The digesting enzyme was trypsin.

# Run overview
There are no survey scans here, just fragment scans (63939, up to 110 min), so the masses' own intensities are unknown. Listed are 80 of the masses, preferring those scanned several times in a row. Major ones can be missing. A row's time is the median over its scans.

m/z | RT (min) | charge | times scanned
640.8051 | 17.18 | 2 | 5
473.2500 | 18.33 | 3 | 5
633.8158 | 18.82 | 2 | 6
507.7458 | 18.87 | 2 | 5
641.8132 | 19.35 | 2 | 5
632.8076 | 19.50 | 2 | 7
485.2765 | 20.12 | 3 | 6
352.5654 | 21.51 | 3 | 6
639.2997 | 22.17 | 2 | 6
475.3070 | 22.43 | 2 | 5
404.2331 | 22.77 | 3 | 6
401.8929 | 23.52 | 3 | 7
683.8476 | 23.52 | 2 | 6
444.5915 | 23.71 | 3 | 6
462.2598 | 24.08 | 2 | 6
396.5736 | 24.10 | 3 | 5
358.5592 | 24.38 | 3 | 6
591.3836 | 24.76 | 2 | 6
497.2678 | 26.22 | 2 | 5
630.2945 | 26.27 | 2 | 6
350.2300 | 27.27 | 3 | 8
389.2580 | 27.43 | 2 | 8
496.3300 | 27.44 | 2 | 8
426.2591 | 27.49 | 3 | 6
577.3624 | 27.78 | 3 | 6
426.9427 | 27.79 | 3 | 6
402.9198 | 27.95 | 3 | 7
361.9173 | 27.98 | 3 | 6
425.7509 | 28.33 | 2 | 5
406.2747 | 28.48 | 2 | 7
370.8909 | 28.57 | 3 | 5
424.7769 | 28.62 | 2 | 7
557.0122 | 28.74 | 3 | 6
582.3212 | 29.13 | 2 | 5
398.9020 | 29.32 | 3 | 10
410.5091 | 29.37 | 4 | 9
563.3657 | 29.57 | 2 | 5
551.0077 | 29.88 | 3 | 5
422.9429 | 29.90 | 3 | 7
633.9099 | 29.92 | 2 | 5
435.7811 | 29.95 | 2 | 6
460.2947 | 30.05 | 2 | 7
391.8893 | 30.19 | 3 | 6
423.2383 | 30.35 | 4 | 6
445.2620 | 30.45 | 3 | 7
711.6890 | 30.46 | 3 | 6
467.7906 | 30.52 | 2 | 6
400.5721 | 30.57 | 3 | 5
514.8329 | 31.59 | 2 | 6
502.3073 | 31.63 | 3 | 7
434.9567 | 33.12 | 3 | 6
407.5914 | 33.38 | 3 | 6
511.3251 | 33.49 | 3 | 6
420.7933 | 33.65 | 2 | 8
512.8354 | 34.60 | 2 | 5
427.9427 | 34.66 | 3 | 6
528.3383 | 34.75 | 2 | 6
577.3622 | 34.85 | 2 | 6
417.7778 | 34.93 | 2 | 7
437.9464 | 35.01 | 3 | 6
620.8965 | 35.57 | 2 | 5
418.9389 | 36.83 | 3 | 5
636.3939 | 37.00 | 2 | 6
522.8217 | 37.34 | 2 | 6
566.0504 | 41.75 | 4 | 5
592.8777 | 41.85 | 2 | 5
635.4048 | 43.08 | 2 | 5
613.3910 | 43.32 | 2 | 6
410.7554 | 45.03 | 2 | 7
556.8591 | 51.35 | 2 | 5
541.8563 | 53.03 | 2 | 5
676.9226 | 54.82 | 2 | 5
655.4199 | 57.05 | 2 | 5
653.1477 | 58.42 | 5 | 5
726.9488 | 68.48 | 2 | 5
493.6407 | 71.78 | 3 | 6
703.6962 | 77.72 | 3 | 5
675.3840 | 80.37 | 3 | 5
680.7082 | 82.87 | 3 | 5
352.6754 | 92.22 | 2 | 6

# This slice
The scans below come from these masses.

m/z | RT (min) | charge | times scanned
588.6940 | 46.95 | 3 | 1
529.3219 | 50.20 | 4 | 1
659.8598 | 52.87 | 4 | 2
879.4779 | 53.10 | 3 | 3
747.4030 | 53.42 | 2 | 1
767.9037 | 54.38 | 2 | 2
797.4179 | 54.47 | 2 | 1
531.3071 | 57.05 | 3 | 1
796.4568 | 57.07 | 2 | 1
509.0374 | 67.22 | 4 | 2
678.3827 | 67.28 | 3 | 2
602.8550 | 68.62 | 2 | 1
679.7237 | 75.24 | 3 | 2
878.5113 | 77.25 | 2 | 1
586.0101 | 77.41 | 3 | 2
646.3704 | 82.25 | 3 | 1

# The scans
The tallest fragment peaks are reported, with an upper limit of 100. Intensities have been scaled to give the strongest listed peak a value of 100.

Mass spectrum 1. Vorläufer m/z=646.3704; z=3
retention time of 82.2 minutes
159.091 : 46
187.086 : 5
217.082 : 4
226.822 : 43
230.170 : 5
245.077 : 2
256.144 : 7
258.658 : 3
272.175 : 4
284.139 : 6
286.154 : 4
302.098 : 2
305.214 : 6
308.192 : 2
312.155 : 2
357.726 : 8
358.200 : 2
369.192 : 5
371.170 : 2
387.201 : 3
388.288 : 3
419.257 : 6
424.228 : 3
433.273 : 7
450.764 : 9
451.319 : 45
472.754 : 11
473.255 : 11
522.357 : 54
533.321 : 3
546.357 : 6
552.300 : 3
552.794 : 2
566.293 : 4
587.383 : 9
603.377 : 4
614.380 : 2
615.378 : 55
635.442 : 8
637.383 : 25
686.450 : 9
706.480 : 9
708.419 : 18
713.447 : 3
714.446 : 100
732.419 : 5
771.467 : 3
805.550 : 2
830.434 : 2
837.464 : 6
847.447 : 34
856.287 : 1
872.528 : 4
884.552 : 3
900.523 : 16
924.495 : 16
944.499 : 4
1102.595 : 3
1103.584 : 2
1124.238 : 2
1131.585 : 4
Explained peaks: 159.091 = Imm-W, 217.082 = internal-SE, 286.154 = internal-VW, 305.214 = intact tag, 369.192 = internal-WLS-H2O, 387.201 = internal-WLS, 419.257 = b2, 451.319 = y1, 522.357 = y2, 587.383 = a4, 615.378 = b4, 637.383 = y3, 686.450 = a5, 708.419 = y4, 714.446 = b5, 837.464 = y5, 872.528 = a6, 900.523 = b6, 924.495 = y6
Rank 1: [+304.2071]-GGPVVWLSEADAK[+304.2071]
Certainty: confident
Probable co-eluting peptide: [+304.2071]-QLGEDPWVAIAK[+304.2071] (3+, m/z 645.71): 546.357 = b2, 603.377 = b3, 635.442 = y3, 706.480 = y4, 732.419 = b4, 805.550 = y5, 847.447 = b5, 944.499 = b6

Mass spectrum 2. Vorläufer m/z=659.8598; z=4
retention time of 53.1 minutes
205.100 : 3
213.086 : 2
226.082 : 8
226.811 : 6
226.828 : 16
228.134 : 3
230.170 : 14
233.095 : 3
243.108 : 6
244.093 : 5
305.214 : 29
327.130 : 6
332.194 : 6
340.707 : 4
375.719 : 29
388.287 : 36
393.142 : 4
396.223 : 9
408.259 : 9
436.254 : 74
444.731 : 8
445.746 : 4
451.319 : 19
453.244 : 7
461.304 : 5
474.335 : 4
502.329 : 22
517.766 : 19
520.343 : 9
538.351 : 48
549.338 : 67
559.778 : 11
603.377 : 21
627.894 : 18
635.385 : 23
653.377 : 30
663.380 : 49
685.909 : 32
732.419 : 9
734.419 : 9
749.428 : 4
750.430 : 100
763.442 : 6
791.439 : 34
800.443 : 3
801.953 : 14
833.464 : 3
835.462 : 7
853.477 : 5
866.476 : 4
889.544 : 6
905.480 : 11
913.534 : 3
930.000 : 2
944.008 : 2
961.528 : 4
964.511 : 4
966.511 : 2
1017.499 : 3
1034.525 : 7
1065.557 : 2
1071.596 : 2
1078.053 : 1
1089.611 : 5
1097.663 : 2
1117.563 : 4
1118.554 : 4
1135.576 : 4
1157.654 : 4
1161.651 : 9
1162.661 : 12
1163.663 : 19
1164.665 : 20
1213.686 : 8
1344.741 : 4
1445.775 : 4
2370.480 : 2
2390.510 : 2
Explained peaks: 205.100 = internal-TM-CO, 213.086 = internal-PN[+0.9840], 226.082 = internal-NE-H2O, 228.134 = internal-IN, 233.095 = internal-TM, 243.108 = internal-NQ, 244.093 = internal-NE, 305.214 = intact tag, 375.719 = y4++, 408.259 = a1, 436.254 = b1, 451.319 = y1, 520.343 = y2-H2O, 538.351 = y2, 549.338 = b2, 635.385 = y6++, 653.377 = y3, 663.380 = b3, 685.909 = y7++, 732.419 = y4-H2O, 750.430 = y4, 763.442 = a4, 791.439 = b4, 801.953 = y9++, 866.476 = y10++, 905.480 = b5, 1017.499 = b6-NH3, 1034.525 = b6, 1117.563 = b7-H2O, 1118.554 = b7-NH3, 1135.576 = b7
Rank 1: [+304.2071]-MINQNETMTSK[+304.2071]PN[+0.9840]SK[+304.2071]
Certainty: confident

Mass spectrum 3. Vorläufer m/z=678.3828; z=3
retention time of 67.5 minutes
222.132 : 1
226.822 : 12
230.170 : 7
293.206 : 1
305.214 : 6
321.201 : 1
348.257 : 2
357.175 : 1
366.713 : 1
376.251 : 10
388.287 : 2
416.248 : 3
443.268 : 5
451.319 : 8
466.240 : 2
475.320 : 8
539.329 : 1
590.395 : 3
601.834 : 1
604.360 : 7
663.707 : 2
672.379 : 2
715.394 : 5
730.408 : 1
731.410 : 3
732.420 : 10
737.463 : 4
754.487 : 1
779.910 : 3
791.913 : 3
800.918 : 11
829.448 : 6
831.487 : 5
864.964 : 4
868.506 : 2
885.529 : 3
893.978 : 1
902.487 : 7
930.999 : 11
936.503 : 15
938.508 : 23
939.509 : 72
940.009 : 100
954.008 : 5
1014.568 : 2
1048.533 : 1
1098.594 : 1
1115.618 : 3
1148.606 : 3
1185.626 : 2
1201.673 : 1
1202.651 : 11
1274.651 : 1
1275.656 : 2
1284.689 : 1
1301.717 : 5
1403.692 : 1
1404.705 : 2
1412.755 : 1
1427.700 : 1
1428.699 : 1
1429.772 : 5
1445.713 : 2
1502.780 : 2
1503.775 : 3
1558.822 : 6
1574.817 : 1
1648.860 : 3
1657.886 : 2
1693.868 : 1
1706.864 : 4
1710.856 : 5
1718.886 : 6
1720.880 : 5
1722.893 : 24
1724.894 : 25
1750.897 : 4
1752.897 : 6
Explained peaks: 305.214 = intact tag, 348.257 = a1, 357.175 = internal-VEQ, 376.251 = b1, 443.268 = y4++, 451.319 = y1, 475.320 = b2, 590.395 = y2-NH3, 601.834 = y7++, 604.360 = b3, 672.379 = p-H2O+++, 715.394 = y9++, 732.420 = b4, 737.463 = y3-NH3, 754.487 = y3, 779.910 = y10++, 791.913 = b11++, 829.448 = y11++, 831.487 = b5, 868.506 = y4-NH3, 885.529 = y4, 1014.568 = y5, 1098.594 = y6-NH3, 1115.618 = y6, 1148.606 = b8, 1185.626 = y7-NH3, 1202.651 = y7, 1284.689 = y8-NH3, 1301.717 = y8, 1412.755 = y9-NH3, 1429.772 = y9, 1558.822 = y10, 1657.886 = y11
Rank 1: [+304.2071]-AVEQVSTEMFRK[+304.2071]
Certainty: confident

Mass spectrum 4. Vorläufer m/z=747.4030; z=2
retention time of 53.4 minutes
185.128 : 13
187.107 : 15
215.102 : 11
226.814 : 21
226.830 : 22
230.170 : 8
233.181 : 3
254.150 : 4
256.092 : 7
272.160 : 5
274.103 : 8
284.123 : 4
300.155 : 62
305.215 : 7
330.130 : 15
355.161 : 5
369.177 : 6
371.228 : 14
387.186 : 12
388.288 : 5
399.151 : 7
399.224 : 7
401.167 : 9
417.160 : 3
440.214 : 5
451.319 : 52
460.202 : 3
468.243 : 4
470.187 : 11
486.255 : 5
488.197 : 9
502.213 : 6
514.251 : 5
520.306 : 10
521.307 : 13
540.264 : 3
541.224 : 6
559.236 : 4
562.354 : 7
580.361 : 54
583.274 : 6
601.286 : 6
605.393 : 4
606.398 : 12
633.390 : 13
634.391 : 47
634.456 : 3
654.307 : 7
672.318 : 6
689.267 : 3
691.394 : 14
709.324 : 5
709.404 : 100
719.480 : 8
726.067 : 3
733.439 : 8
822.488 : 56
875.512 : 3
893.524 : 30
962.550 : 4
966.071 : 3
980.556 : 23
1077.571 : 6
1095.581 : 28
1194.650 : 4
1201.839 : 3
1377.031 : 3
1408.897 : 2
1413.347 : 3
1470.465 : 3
Explained peaks: 185.128 = b2, 187.107 = internal-DV-CO, 215.102 = internal-DV, 256.092 = internal-DSA-H2O, 272.160 = a3, 274.103 = internal-DSA, 300.155 = b3, 305.215 = intact tag, 330.130 = internal-DVD, 371.228 = a4, 387.186 = internal-DSAI, 399.224 = b4, 401.167 = internal-ADVD, 417.160 = internal-DVDS, 451.319 = y1, 486.255 = a5, 514.251 = b5, 562.354 = y2-H2O, 580.361 = y2, 583.274 = b6-H2O, 601.286 = b6, 654.307 = b7-H2O, 672.318 = b7, 691.394 = y3-H2O, 709.404 = y3, 822.488 = y4, 875.512 = y5-H2O, 893.524 = y5, 962.550 = y6-H2O, 980.556 = y6, 1077.571 = y7-H2O, 1095.581 = y7, 1194.650 = y8
Rank 1: LADVDSAIEEK[+304.2071]
Certainty: confident

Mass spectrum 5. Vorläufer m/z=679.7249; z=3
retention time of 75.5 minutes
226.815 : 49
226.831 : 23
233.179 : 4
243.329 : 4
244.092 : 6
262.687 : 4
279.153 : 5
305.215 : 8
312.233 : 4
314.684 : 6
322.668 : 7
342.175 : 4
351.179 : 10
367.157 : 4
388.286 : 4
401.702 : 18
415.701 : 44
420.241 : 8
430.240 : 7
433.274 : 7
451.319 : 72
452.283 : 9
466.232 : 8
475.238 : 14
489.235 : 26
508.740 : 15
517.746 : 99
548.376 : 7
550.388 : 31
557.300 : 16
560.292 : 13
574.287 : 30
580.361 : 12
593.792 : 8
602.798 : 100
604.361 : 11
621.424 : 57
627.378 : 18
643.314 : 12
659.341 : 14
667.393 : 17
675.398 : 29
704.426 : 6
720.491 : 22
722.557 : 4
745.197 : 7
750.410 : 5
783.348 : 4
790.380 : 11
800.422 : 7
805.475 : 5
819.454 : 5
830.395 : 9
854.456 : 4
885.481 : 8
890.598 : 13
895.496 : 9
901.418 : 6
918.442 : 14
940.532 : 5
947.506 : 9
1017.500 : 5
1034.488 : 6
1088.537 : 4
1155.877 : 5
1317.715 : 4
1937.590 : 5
Explained peaks: 279.153 = b2++, 305.215 = intact tag, 322.668 = b3++, 342.175 = b4-H2O++, 351.179 = b4++, 415.701 = b5++, 420.241 = b1, 451.319 = y1, 489.235 = b6++, 508.740 = b7-H2O++, 517.746 = b7++, 550.388 = y2, 557.300 = b2, 574.287 = b8++, 593.792 = b9-H2O++, 602.798 = b9++, 621.424 = y3, 659.341 = b10++, 720.491 = y4, 830.395 = b5, 890.598 = y6, 1034.488 = b7
Rank 1: [+304.2071]-DHSGEFGLGLVAVK[+304.2071]
Certainty: confident
Probable co-eluting peptide: [+304.2071]-LGEAM[+15.9949]QAVQFGNPAER (3+, m/z 680.02): 604.361 = b3, 643.314 = y6, 675.398 = b4, 790.380 = y7, 918.442 = y8

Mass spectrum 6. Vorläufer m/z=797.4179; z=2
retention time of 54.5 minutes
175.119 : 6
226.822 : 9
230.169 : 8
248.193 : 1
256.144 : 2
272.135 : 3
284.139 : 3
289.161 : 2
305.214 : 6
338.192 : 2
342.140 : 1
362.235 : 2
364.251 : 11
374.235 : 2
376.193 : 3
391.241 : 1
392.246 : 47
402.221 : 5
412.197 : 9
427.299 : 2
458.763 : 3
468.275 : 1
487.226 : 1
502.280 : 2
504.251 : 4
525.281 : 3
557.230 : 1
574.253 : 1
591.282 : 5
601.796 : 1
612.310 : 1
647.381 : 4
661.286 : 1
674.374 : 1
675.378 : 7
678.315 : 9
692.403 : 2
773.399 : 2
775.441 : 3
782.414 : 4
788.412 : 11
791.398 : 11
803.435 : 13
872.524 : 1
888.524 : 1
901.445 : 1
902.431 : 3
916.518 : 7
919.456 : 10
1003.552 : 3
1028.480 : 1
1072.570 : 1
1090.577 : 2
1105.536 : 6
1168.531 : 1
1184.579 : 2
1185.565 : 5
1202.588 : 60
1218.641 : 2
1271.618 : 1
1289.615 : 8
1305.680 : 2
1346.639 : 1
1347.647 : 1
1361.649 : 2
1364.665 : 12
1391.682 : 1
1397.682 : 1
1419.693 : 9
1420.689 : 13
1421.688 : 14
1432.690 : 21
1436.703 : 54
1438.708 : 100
Explained peaks: 175.119 = y1, 256.144 = internal-PW-CO, 272.135 = y2-NH3, 284.139 = internal-PW, 289.161 = y2, 305.214 = intact tag, 364.251 = a1, 376.193 = y3, 392.246 = b1, 412.197 = internal-PWQ, 487.226 = y4-NH3, 504.251 = y4, 525.281 = internal-PWQL, 574.253 = y5-NH3, 591.282 = y5, 601.796 = y10++, 612.310 = internal-PWQLS, 647.381 = a3, 661.286 = y6-NH3, 675.378 = b3, 678.315 = y6, 775.441 = a4, 788.412 = p-H2O++, 791.398 = y7, 803.435 = b4, 888.524 = a5, 901.445 = y8-H2O, 902.431 = y8-NH3, 916.518 = b5, 919.456 = y8, 1003.552 = b6, 1072.570 = b7-H2O, 1090.577 = b7, 1105.536 = y9, 1184.579 = y10-H2O, 1185.565 = y10-NH3, 1202.588 = y10, 1218.641 = b8, 1305.680 = b9
Rank 1: [+304.2071]-SPWQLSSQSNR
Certainty: confident

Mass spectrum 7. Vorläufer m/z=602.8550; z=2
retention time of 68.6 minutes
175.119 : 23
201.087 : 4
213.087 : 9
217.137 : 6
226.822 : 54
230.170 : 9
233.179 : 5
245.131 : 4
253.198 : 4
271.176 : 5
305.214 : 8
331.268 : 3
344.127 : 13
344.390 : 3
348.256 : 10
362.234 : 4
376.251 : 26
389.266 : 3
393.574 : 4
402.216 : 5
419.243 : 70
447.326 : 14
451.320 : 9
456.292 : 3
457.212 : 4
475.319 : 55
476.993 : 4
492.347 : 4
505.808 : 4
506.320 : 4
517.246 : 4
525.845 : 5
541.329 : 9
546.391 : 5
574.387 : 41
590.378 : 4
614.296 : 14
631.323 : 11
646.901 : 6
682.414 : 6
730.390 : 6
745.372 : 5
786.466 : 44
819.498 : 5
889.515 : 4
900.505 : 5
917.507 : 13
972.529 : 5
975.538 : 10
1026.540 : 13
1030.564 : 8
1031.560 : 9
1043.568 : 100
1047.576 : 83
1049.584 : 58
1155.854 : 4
Explained peaks: 175.119 = y1, 271.176 = y2-NH3, 305.214 = intact tag, 344.127 = internal-PDM, 362.234 = b1, 402.216 = y3-NH3, 419.243 = y3, 447.326 = a2, 457.212 = internal-PDMI, 475.319 = b2, 517.246 = y4-NH3, 546.391 = a3, 574.387 = b3, 614.296 = y5-NH3, 631.323 = y5, 730.390 = y6, 786.466 = b5, 889.515 = a6, 917.507 = b6
Rank 1: [+304.2071]-GIVPDMIR
Certainty: confident

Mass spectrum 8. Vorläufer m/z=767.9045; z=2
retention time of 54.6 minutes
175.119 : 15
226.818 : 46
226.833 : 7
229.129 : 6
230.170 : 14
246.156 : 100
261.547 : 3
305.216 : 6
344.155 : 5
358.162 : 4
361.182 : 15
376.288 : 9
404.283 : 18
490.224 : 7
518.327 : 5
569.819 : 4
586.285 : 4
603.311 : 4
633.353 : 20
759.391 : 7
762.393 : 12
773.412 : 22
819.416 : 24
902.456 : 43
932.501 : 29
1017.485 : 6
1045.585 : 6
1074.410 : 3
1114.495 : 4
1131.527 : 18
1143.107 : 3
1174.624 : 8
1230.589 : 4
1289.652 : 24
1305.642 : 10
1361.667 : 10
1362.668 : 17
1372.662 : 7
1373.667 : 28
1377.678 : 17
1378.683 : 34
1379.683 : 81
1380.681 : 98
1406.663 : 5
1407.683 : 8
Explained peaks: 175.119 = y1, 229.129 = y2-NH3, 246.156 = y2, 305.216 = intact tag, 344.155 = y3-NH3, 358.162 = internal-IED, 361.182 = y3, 376.288 = a1, 404.283 = b1, 490.224 = y4, 518.327 = b2, 586.285 = y5-NH3, 603.311 = y5, 633.353 = b3, 759.391 = p-NH3++, 762.393 = b4, 773.412 = y7, 819.416 = b5, 902.456 = y8, 932.501 = b6, 1017.485 = y9, 1045.585 = b7, 1114.495 = y10-NH3, 1131.527 = y10, 1174.624 = b8, 1289.652 = b9
Rank 1: [+304.2071]-VNDEGIIEDAR
Certainty: confident

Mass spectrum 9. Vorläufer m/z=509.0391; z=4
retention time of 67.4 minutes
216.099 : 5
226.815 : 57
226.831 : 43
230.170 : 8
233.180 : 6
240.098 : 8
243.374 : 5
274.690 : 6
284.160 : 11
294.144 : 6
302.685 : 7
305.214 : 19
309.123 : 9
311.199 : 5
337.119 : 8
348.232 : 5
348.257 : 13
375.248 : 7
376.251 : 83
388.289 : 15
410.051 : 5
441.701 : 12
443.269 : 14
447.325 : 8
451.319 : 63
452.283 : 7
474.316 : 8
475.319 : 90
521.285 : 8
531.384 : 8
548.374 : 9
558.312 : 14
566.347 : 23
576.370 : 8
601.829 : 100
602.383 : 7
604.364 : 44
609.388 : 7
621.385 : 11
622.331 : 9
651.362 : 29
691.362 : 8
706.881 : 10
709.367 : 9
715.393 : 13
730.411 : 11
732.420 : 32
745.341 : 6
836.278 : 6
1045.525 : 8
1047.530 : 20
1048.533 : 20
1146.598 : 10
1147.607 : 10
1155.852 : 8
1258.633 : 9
The same neutral mass as scan 3, at another charge and at about the same time. Recurring here: that scan's b1, b2, b3, b4, y1, y4++, y7++ and y9++.
Explained peaks: 305.214 = intact tag, 348.257 = a1, 376.251 = b1, 443.269 = y4++, 447.325 = a2, 451.319 = y1, 475.319 = b2, 558.312 = y6++, 576.370 = a3, 601.829 = y7++, 604.364 = b3, 651.362 = y8++, 706.881 = y9-NH3++, 715.393 = y9++, 732.420 = b4
Rank 1: [+304.2071]-AVEQVSTEMFRK[+304.2071]
Certainty: confident

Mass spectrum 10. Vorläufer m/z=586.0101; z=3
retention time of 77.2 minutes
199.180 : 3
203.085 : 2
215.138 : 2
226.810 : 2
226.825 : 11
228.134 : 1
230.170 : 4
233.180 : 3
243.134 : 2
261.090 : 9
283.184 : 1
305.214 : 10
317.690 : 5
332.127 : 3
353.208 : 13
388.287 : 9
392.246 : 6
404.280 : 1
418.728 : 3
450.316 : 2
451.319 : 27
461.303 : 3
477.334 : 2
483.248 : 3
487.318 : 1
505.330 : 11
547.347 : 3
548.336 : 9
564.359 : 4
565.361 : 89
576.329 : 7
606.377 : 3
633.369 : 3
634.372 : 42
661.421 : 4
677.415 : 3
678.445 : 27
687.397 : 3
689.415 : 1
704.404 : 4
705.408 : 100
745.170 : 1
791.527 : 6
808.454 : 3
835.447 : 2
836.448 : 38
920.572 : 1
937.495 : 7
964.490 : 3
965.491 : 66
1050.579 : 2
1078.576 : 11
Explained peaks: 203.085 = internal-AM, 215.138 = internal-IE-CO, 228.134 = internal-IN, 243.134 = internal-IE, 261.090 = internal-ME, 283.184 = y2++, 305.214 = intact tag, 332.127 = internal-EAM, 392.246 = b1, 451.319 = y1, 477.334 = a2, 487.318 = b2-H2O, 505.330 = b2, 547.347 = y2-H2O, 548.336 = y2-NH3, 565.361 = y2, 606.377 = a3, 634.372 = b3, 661.421 = y3-NH3, 677.415 = a4, 678.445 = y3, 687.397 = b4-H2O, 705.408 = b4, 791.527 = y4, 808.454 = a5, 836.448 = b5, 920.572 = y5, 937.495 = a6, 965.491 = b6, 1050.579 = a7, 1078.576 = b7
Rank 1: [+304.2071]-SIEAMELINK[+304.2071]
Certainty: confident

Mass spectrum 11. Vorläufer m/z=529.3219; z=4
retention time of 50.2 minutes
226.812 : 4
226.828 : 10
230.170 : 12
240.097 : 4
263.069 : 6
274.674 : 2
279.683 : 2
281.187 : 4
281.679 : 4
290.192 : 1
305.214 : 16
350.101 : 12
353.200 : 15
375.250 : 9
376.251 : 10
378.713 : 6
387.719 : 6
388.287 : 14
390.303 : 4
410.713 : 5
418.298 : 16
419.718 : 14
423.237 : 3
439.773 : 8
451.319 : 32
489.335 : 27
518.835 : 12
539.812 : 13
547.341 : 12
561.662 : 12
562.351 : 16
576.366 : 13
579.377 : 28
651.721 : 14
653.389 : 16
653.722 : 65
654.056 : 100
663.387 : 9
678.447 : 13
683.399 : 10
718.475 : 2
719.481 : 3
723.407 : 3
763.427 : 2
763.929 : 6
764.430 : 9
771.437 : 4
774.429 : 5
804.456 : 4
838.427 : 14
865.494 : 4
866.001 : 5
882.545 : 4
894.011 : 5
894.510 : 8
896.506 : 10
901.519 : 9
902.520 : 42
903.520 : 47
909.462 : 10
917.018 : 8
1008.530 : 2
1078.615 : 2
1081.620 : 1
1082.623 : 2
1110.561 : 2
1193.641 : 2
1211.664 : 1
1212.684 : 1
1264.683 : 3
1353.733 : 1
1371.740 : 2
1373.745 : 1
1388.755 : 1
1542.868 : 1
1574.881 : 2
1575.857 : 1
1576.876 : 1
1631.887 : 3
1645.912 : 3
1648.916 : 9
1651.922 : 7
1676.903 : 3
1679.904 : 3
Explained peaks: 305.214 = intact tag, 375.250 = y4++, 390.303 = a1, 418.298 = b1, 439.773 = y5++, 451.319 = y1, 518.835 = b4++, 539.812 = y7++, 683.399 = b7++, 1078.615 = y7, 1193.641 = y8, 1264.683 = y9
Rank 1: [+304.2071]-IK[+304.2071]ADAEEAARK[+304.2071]
Certainty: confident

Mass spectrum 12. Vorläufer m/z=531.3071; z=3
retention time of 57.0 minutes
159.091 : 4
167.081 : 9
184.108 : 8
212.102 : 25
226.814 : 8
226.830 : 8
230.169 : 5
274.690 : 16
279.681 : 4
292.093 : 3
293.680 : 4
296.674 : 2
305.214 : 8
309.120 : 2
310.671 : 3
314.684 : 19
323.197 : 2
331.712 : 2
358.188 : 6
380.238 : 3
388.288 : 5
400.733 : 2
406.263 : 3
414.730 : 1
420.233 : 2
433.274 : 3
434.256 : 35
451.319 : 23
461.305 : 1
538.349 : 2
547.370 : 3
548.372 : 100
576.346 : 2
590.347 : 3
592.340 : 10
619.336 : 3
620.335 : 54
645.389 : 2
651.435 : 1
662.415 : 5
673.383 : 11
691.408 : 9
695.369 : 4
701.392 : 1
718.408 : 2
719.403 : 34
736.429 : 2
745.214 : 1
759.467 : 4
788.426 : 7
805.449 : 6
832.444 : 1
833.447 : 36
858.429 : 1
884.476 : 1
Explained peaks: 159.091 = Imm-W, 184.108 = internal-NP-CO, 212.102 = internal-NP, 274.690 = y2++, 305.214 = intact tag, 323.197 = y3-NH3++, 331.712 = y3++, 380.238 = y4++, 406.263 = a1, 434.256 = b1, 451.319 = y1, 548.372 = y2, 592.340 = a2, 620.335 = b2, 645.389 = y3-NH3, 662.415 = y3, 691.408 = a3, 701.392 = b3-H2O, 719.403 = b3, 759.467 = y4, 805.449 = a4, 833.447 = b4
Rank 1: [+304.2071]-EWVNPNPK[+304.2071]
Certainty: confident

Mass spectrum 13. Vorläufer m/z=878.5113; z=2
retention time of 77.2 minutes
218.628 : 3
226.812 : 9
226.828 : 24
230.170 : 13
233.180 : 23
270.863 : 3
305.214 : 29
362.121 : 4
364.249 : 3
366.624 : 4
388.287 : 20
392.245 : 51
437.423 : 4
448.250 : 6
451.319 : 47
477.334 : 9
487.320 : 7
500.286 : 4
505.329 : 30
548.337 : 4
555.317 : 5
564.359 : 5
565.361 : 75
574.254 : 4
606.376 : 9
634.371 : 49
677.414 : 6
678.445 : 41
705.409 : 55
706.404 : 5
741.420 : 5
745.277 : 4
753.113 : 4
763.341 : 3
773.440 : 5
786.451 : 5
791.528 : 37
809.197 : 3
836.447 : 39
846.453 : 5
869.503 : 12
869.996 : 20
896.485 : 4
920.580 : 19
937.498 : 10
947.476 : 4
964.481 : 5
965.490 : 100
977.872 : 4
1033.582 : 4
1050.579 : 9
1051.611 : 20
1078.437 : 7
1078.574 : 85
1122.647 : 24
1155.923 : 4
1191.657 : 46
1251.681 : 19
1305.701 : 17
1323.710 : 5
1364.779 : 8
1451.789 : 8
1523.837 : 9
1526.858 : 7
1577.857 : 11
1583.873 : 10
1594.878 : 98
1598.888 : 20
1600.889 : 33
The same neutral mass as scan 10, in a different charge state and at about the same time. Recurring here: that scan's b4, b5, b6, b7, y1, y2, y3 and y4.
Explained peaks: 305.214 = intact tag, 364.249 = a1, 392.245 = b1, 451.319 = y1, 477.334 = a2, 487.320 = b2-H2O, 505.329 = b2, 548.337 = y2-NH3, 565.361 = y2, 606.376 = a3, 634.371 = b3, 677.414 = a4, 678.445 = y3, 705.409 = b4, 791.528 = y4, 836.447 = b5, 869.503 = p-H2O++, 869.996 = p-NH3++, 937.498 = a6, 947.476 = b6-H2O, 965.490 = b6, 1050.579 = a7, 1051.611 = y6, 1078.574 = b7, 1122.647 = y7, 1191.657 = b8, 1251.681 = y8, 1305.701 = b9, 1364.779 = y9
Rank 1: [+304.2071]-SIEAMELINK[+304.2071]
Certainty: confident

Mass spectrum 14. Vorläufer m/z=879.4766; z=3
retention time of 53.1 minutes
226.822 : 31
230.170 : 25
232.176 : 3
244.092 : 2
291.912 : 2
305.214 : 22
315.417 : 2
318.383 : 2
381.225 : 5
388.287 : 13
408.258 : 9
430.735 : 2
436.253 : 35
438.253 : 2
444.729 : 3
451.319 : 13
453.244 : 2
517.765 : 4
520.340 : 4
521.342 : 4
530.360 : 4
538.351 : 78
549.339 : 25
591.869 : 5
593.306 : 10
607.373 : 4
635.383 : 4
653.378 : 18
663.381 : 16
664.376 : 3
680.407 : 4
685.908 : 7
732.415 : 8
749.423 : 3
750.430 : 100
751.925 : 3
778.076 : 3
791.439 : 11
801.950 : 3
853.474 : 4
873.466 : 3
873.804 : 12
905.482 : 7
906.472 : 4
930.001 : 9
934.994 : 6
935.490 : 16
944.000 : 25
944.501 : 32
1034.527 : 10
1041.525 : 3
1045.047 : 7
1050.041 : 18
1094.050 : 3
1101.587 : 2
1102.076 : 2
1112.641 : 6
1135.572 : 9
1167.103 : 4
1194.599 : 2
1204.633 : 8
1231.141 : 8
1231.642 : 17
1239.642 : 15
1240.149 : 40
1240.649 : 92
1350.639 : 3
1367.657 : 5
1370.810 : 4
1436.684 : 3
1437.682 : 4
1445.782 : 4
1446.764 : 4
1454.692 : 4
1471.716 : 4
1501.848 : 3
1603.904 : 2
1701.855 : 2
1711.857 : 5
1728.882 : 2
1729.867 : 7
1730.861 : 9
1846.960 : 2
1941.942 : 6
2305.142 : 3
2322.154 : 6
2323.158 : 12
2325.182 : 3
The same neutral mass as scan 2, in a different charge state and at about the same time. The peaks in common include that scan's b7, y1, y2, y3, y4, y6++, y7++ and y9++.
Explained peaks: 244.092 = internal-NE, 305.214 = intact tag, 408.258 = a1, 436.253 = b1, 451.319 = y1, 520.340 = y2-H2O, 521.342 = a2, 530.360 = internal-K[+304.2071]P, 538.351 = y2, 549.339 = b2, 591.869 = y5++, 635.383 = y6++, 653.378 = y3, 663.381 = b3, 685.908 = y7++, 732.415 = y4-H2O, 750.430 = y4, 791.439 = b4, 801.950 = y9++, 873.466 = p-H2O+++, 873.804 = p-NH3+++, 905.482 = b5, 934.994 = b11-H2O++, 935.490 = b11-NH3++, 944.000 = b11++, 944.501 = b11++ isotope, 1034.527 = b6, 1041.525 = b13-NH3++, 1050.041 = b13++, 1135.572 = b7, 1350.639 = b9-NH3, 1367.657 = b9, 1370.810 = y7, 1436.684 = b10-H2O, 1437.682 = b10-H2O isotope, 1454.692 = b10, 1501.848 = y8
Rank 1: [+304.2071]-MINQNETMTSK[+304.2071]PN[+0.9840]SK[+304.2071]
Certainty: confident

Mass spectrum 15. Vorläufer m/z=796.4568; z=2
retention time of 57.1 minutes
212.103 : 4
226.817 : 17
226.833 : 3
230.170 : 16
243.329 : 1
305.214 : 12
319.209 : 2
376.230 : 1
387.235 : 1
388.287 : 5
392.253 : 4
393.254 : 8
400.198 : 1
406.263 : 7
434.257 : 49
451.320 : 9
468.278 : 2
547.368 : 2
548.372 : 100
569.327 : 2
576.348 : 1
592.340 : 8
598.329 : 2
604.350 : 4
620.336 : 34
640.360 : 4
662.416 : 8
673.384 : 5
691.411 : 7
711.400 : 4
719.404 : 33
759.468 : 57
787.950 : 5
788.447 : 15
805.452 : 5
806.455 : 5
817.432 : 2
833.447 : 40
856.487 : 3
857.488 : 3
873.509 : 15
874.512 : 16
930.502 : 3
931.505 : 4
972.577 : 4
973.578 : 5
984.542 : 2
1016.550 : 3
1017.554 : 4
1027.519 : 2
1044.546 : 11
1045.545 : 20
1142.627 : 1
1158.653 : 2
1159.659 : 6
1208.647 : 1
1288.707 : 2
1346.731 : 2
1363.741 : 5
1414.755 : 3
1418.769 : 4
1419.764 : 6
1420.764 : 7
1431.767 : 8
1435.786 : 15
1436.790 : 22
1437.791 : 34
Same neutral mass as scan 12, in a different charge state and at about the same time. The peaks in common include that scan's b1, b2, b3, b4, y1, y2, y3 and y4.
Explained peaks: 212.103 = internal-NP, 305.214 = intact tag, 400.198 = internal-WVN, 406.263 = a1, 434.257 = b1, 451.320 = y1, 548.372 = y2, 592.340 = a2, 620.336 = b2, 662.416 = y3, 691.411 = a3, 719.404 = b3, 759.468 = y4, 787.950 = p-NH3++, 805.452 = a4, 806.455 = a4 isotope, 833.447 = b4, 856.487 = y5-NH3, 857.488 = y5-NH3 isotope, 873.509 = y5, 874.512 = y5 isotope, 930.502 = b5, 931.505 = b5 isotope, 972.577 = y6, 973.578 = y6 isotope, 1016.550 = a6, 1017.554 = a6 isotope, 1027.519 = b6-NH3, 1044.546 = b6, 1158.653 = y7
Rank 1: [+304.2071]-EWVNPNPK[+304.2071]
Certainty: confident

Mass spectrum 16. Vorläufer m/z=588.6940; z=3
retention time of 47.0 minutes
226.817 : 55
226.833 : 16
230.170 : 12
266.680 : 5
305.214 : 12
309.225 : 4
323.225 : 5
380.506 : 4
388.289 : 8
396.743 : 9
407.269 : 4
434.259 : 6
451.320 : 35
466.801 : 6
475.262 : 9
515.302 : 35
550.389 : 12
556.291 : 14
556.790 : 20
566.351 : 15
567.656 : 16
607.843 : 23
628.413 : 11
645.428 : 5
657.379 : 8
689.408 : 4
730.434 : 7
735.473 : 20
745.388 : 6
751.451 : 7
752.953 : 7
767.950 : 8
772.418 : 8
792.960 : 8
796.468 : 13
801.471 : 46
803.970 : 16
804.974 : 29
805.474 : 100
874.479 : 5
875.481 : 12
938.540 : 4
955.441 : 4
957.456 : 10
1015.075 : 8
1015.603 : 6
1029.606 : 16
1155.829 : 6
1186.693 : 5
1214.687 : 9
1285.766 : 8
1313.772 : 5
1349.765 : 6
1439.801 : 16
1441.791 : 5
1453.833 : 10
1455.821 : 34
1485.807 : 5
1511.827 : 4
Explained peaks: 266.680 = b2++, 305.214 = intact tag, 323.225 = b3++, 407.269 = b5++, 451.320 = y1, 515.302 = b7++, 550.389 = y2, 607.843 = b9++, 628.413 = b3-NH3, 645.428 = b3, 657.379 = b10++, 735.473 = y4, 1029.606 = b7, 1186.693 = a9, 1214.687 = b9, 1313.772 = b10
Rank 1: [+304.2071]-ARLPATDGQVK[+304.2071]
Certainty: fairly confident

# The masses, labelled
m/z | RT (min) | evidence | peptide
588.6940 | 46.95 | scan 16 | [+304.2071]-ARLPATDGQVK[+304.2071]
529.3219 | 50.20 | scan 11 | [+304.2071]-IK[+304.2071]ADAEEAARK[+304.2071]
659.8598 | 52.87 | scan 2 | [+304.2071]-MINQNETMTSK[+304.2071]PN[+0.9840]SK[+304.2071]
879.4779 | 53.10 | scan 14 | [+304.2071]-MINQNETMTSK[+304.2071]PN[+0.9840]SK[+304.2071]
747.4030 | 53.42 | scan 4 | LADVDSAIEEK[+304.2071]
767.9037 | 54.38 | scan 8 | [+304.2071]-VNDEGIIEDAR
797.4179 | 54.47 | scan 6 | [+304.2071]-SPWQLSSQSNR
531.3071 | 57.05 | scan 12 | [+304.2071]-EWVNPNPK[+304.2071]
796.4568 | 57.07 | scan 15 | [+304.2071]-EWVNPNPK[+304.2071]
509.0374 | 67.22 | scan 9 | [+304.2071]-AVEQVSTEMFRK[+304.2071]
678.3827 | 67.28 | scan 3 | [+304.2071]-AVEQVSTEMFRK[+304.2071]
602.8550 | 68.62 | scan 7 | [+304.2071]-GIVPDMIR
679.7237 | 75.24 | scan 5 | [+304.2071]-DHSGEFGLGLVAVK[+304.2071]
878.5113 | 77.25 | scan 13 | [+304.2071]-SIEAMELINK[+304.2071]
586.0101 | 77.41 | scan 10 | [+304.2071]-SIEAMELINK[+304.2071]
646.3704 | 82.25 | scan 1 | [+304.2071]-GGPVVWLSEADAK[+304.2071]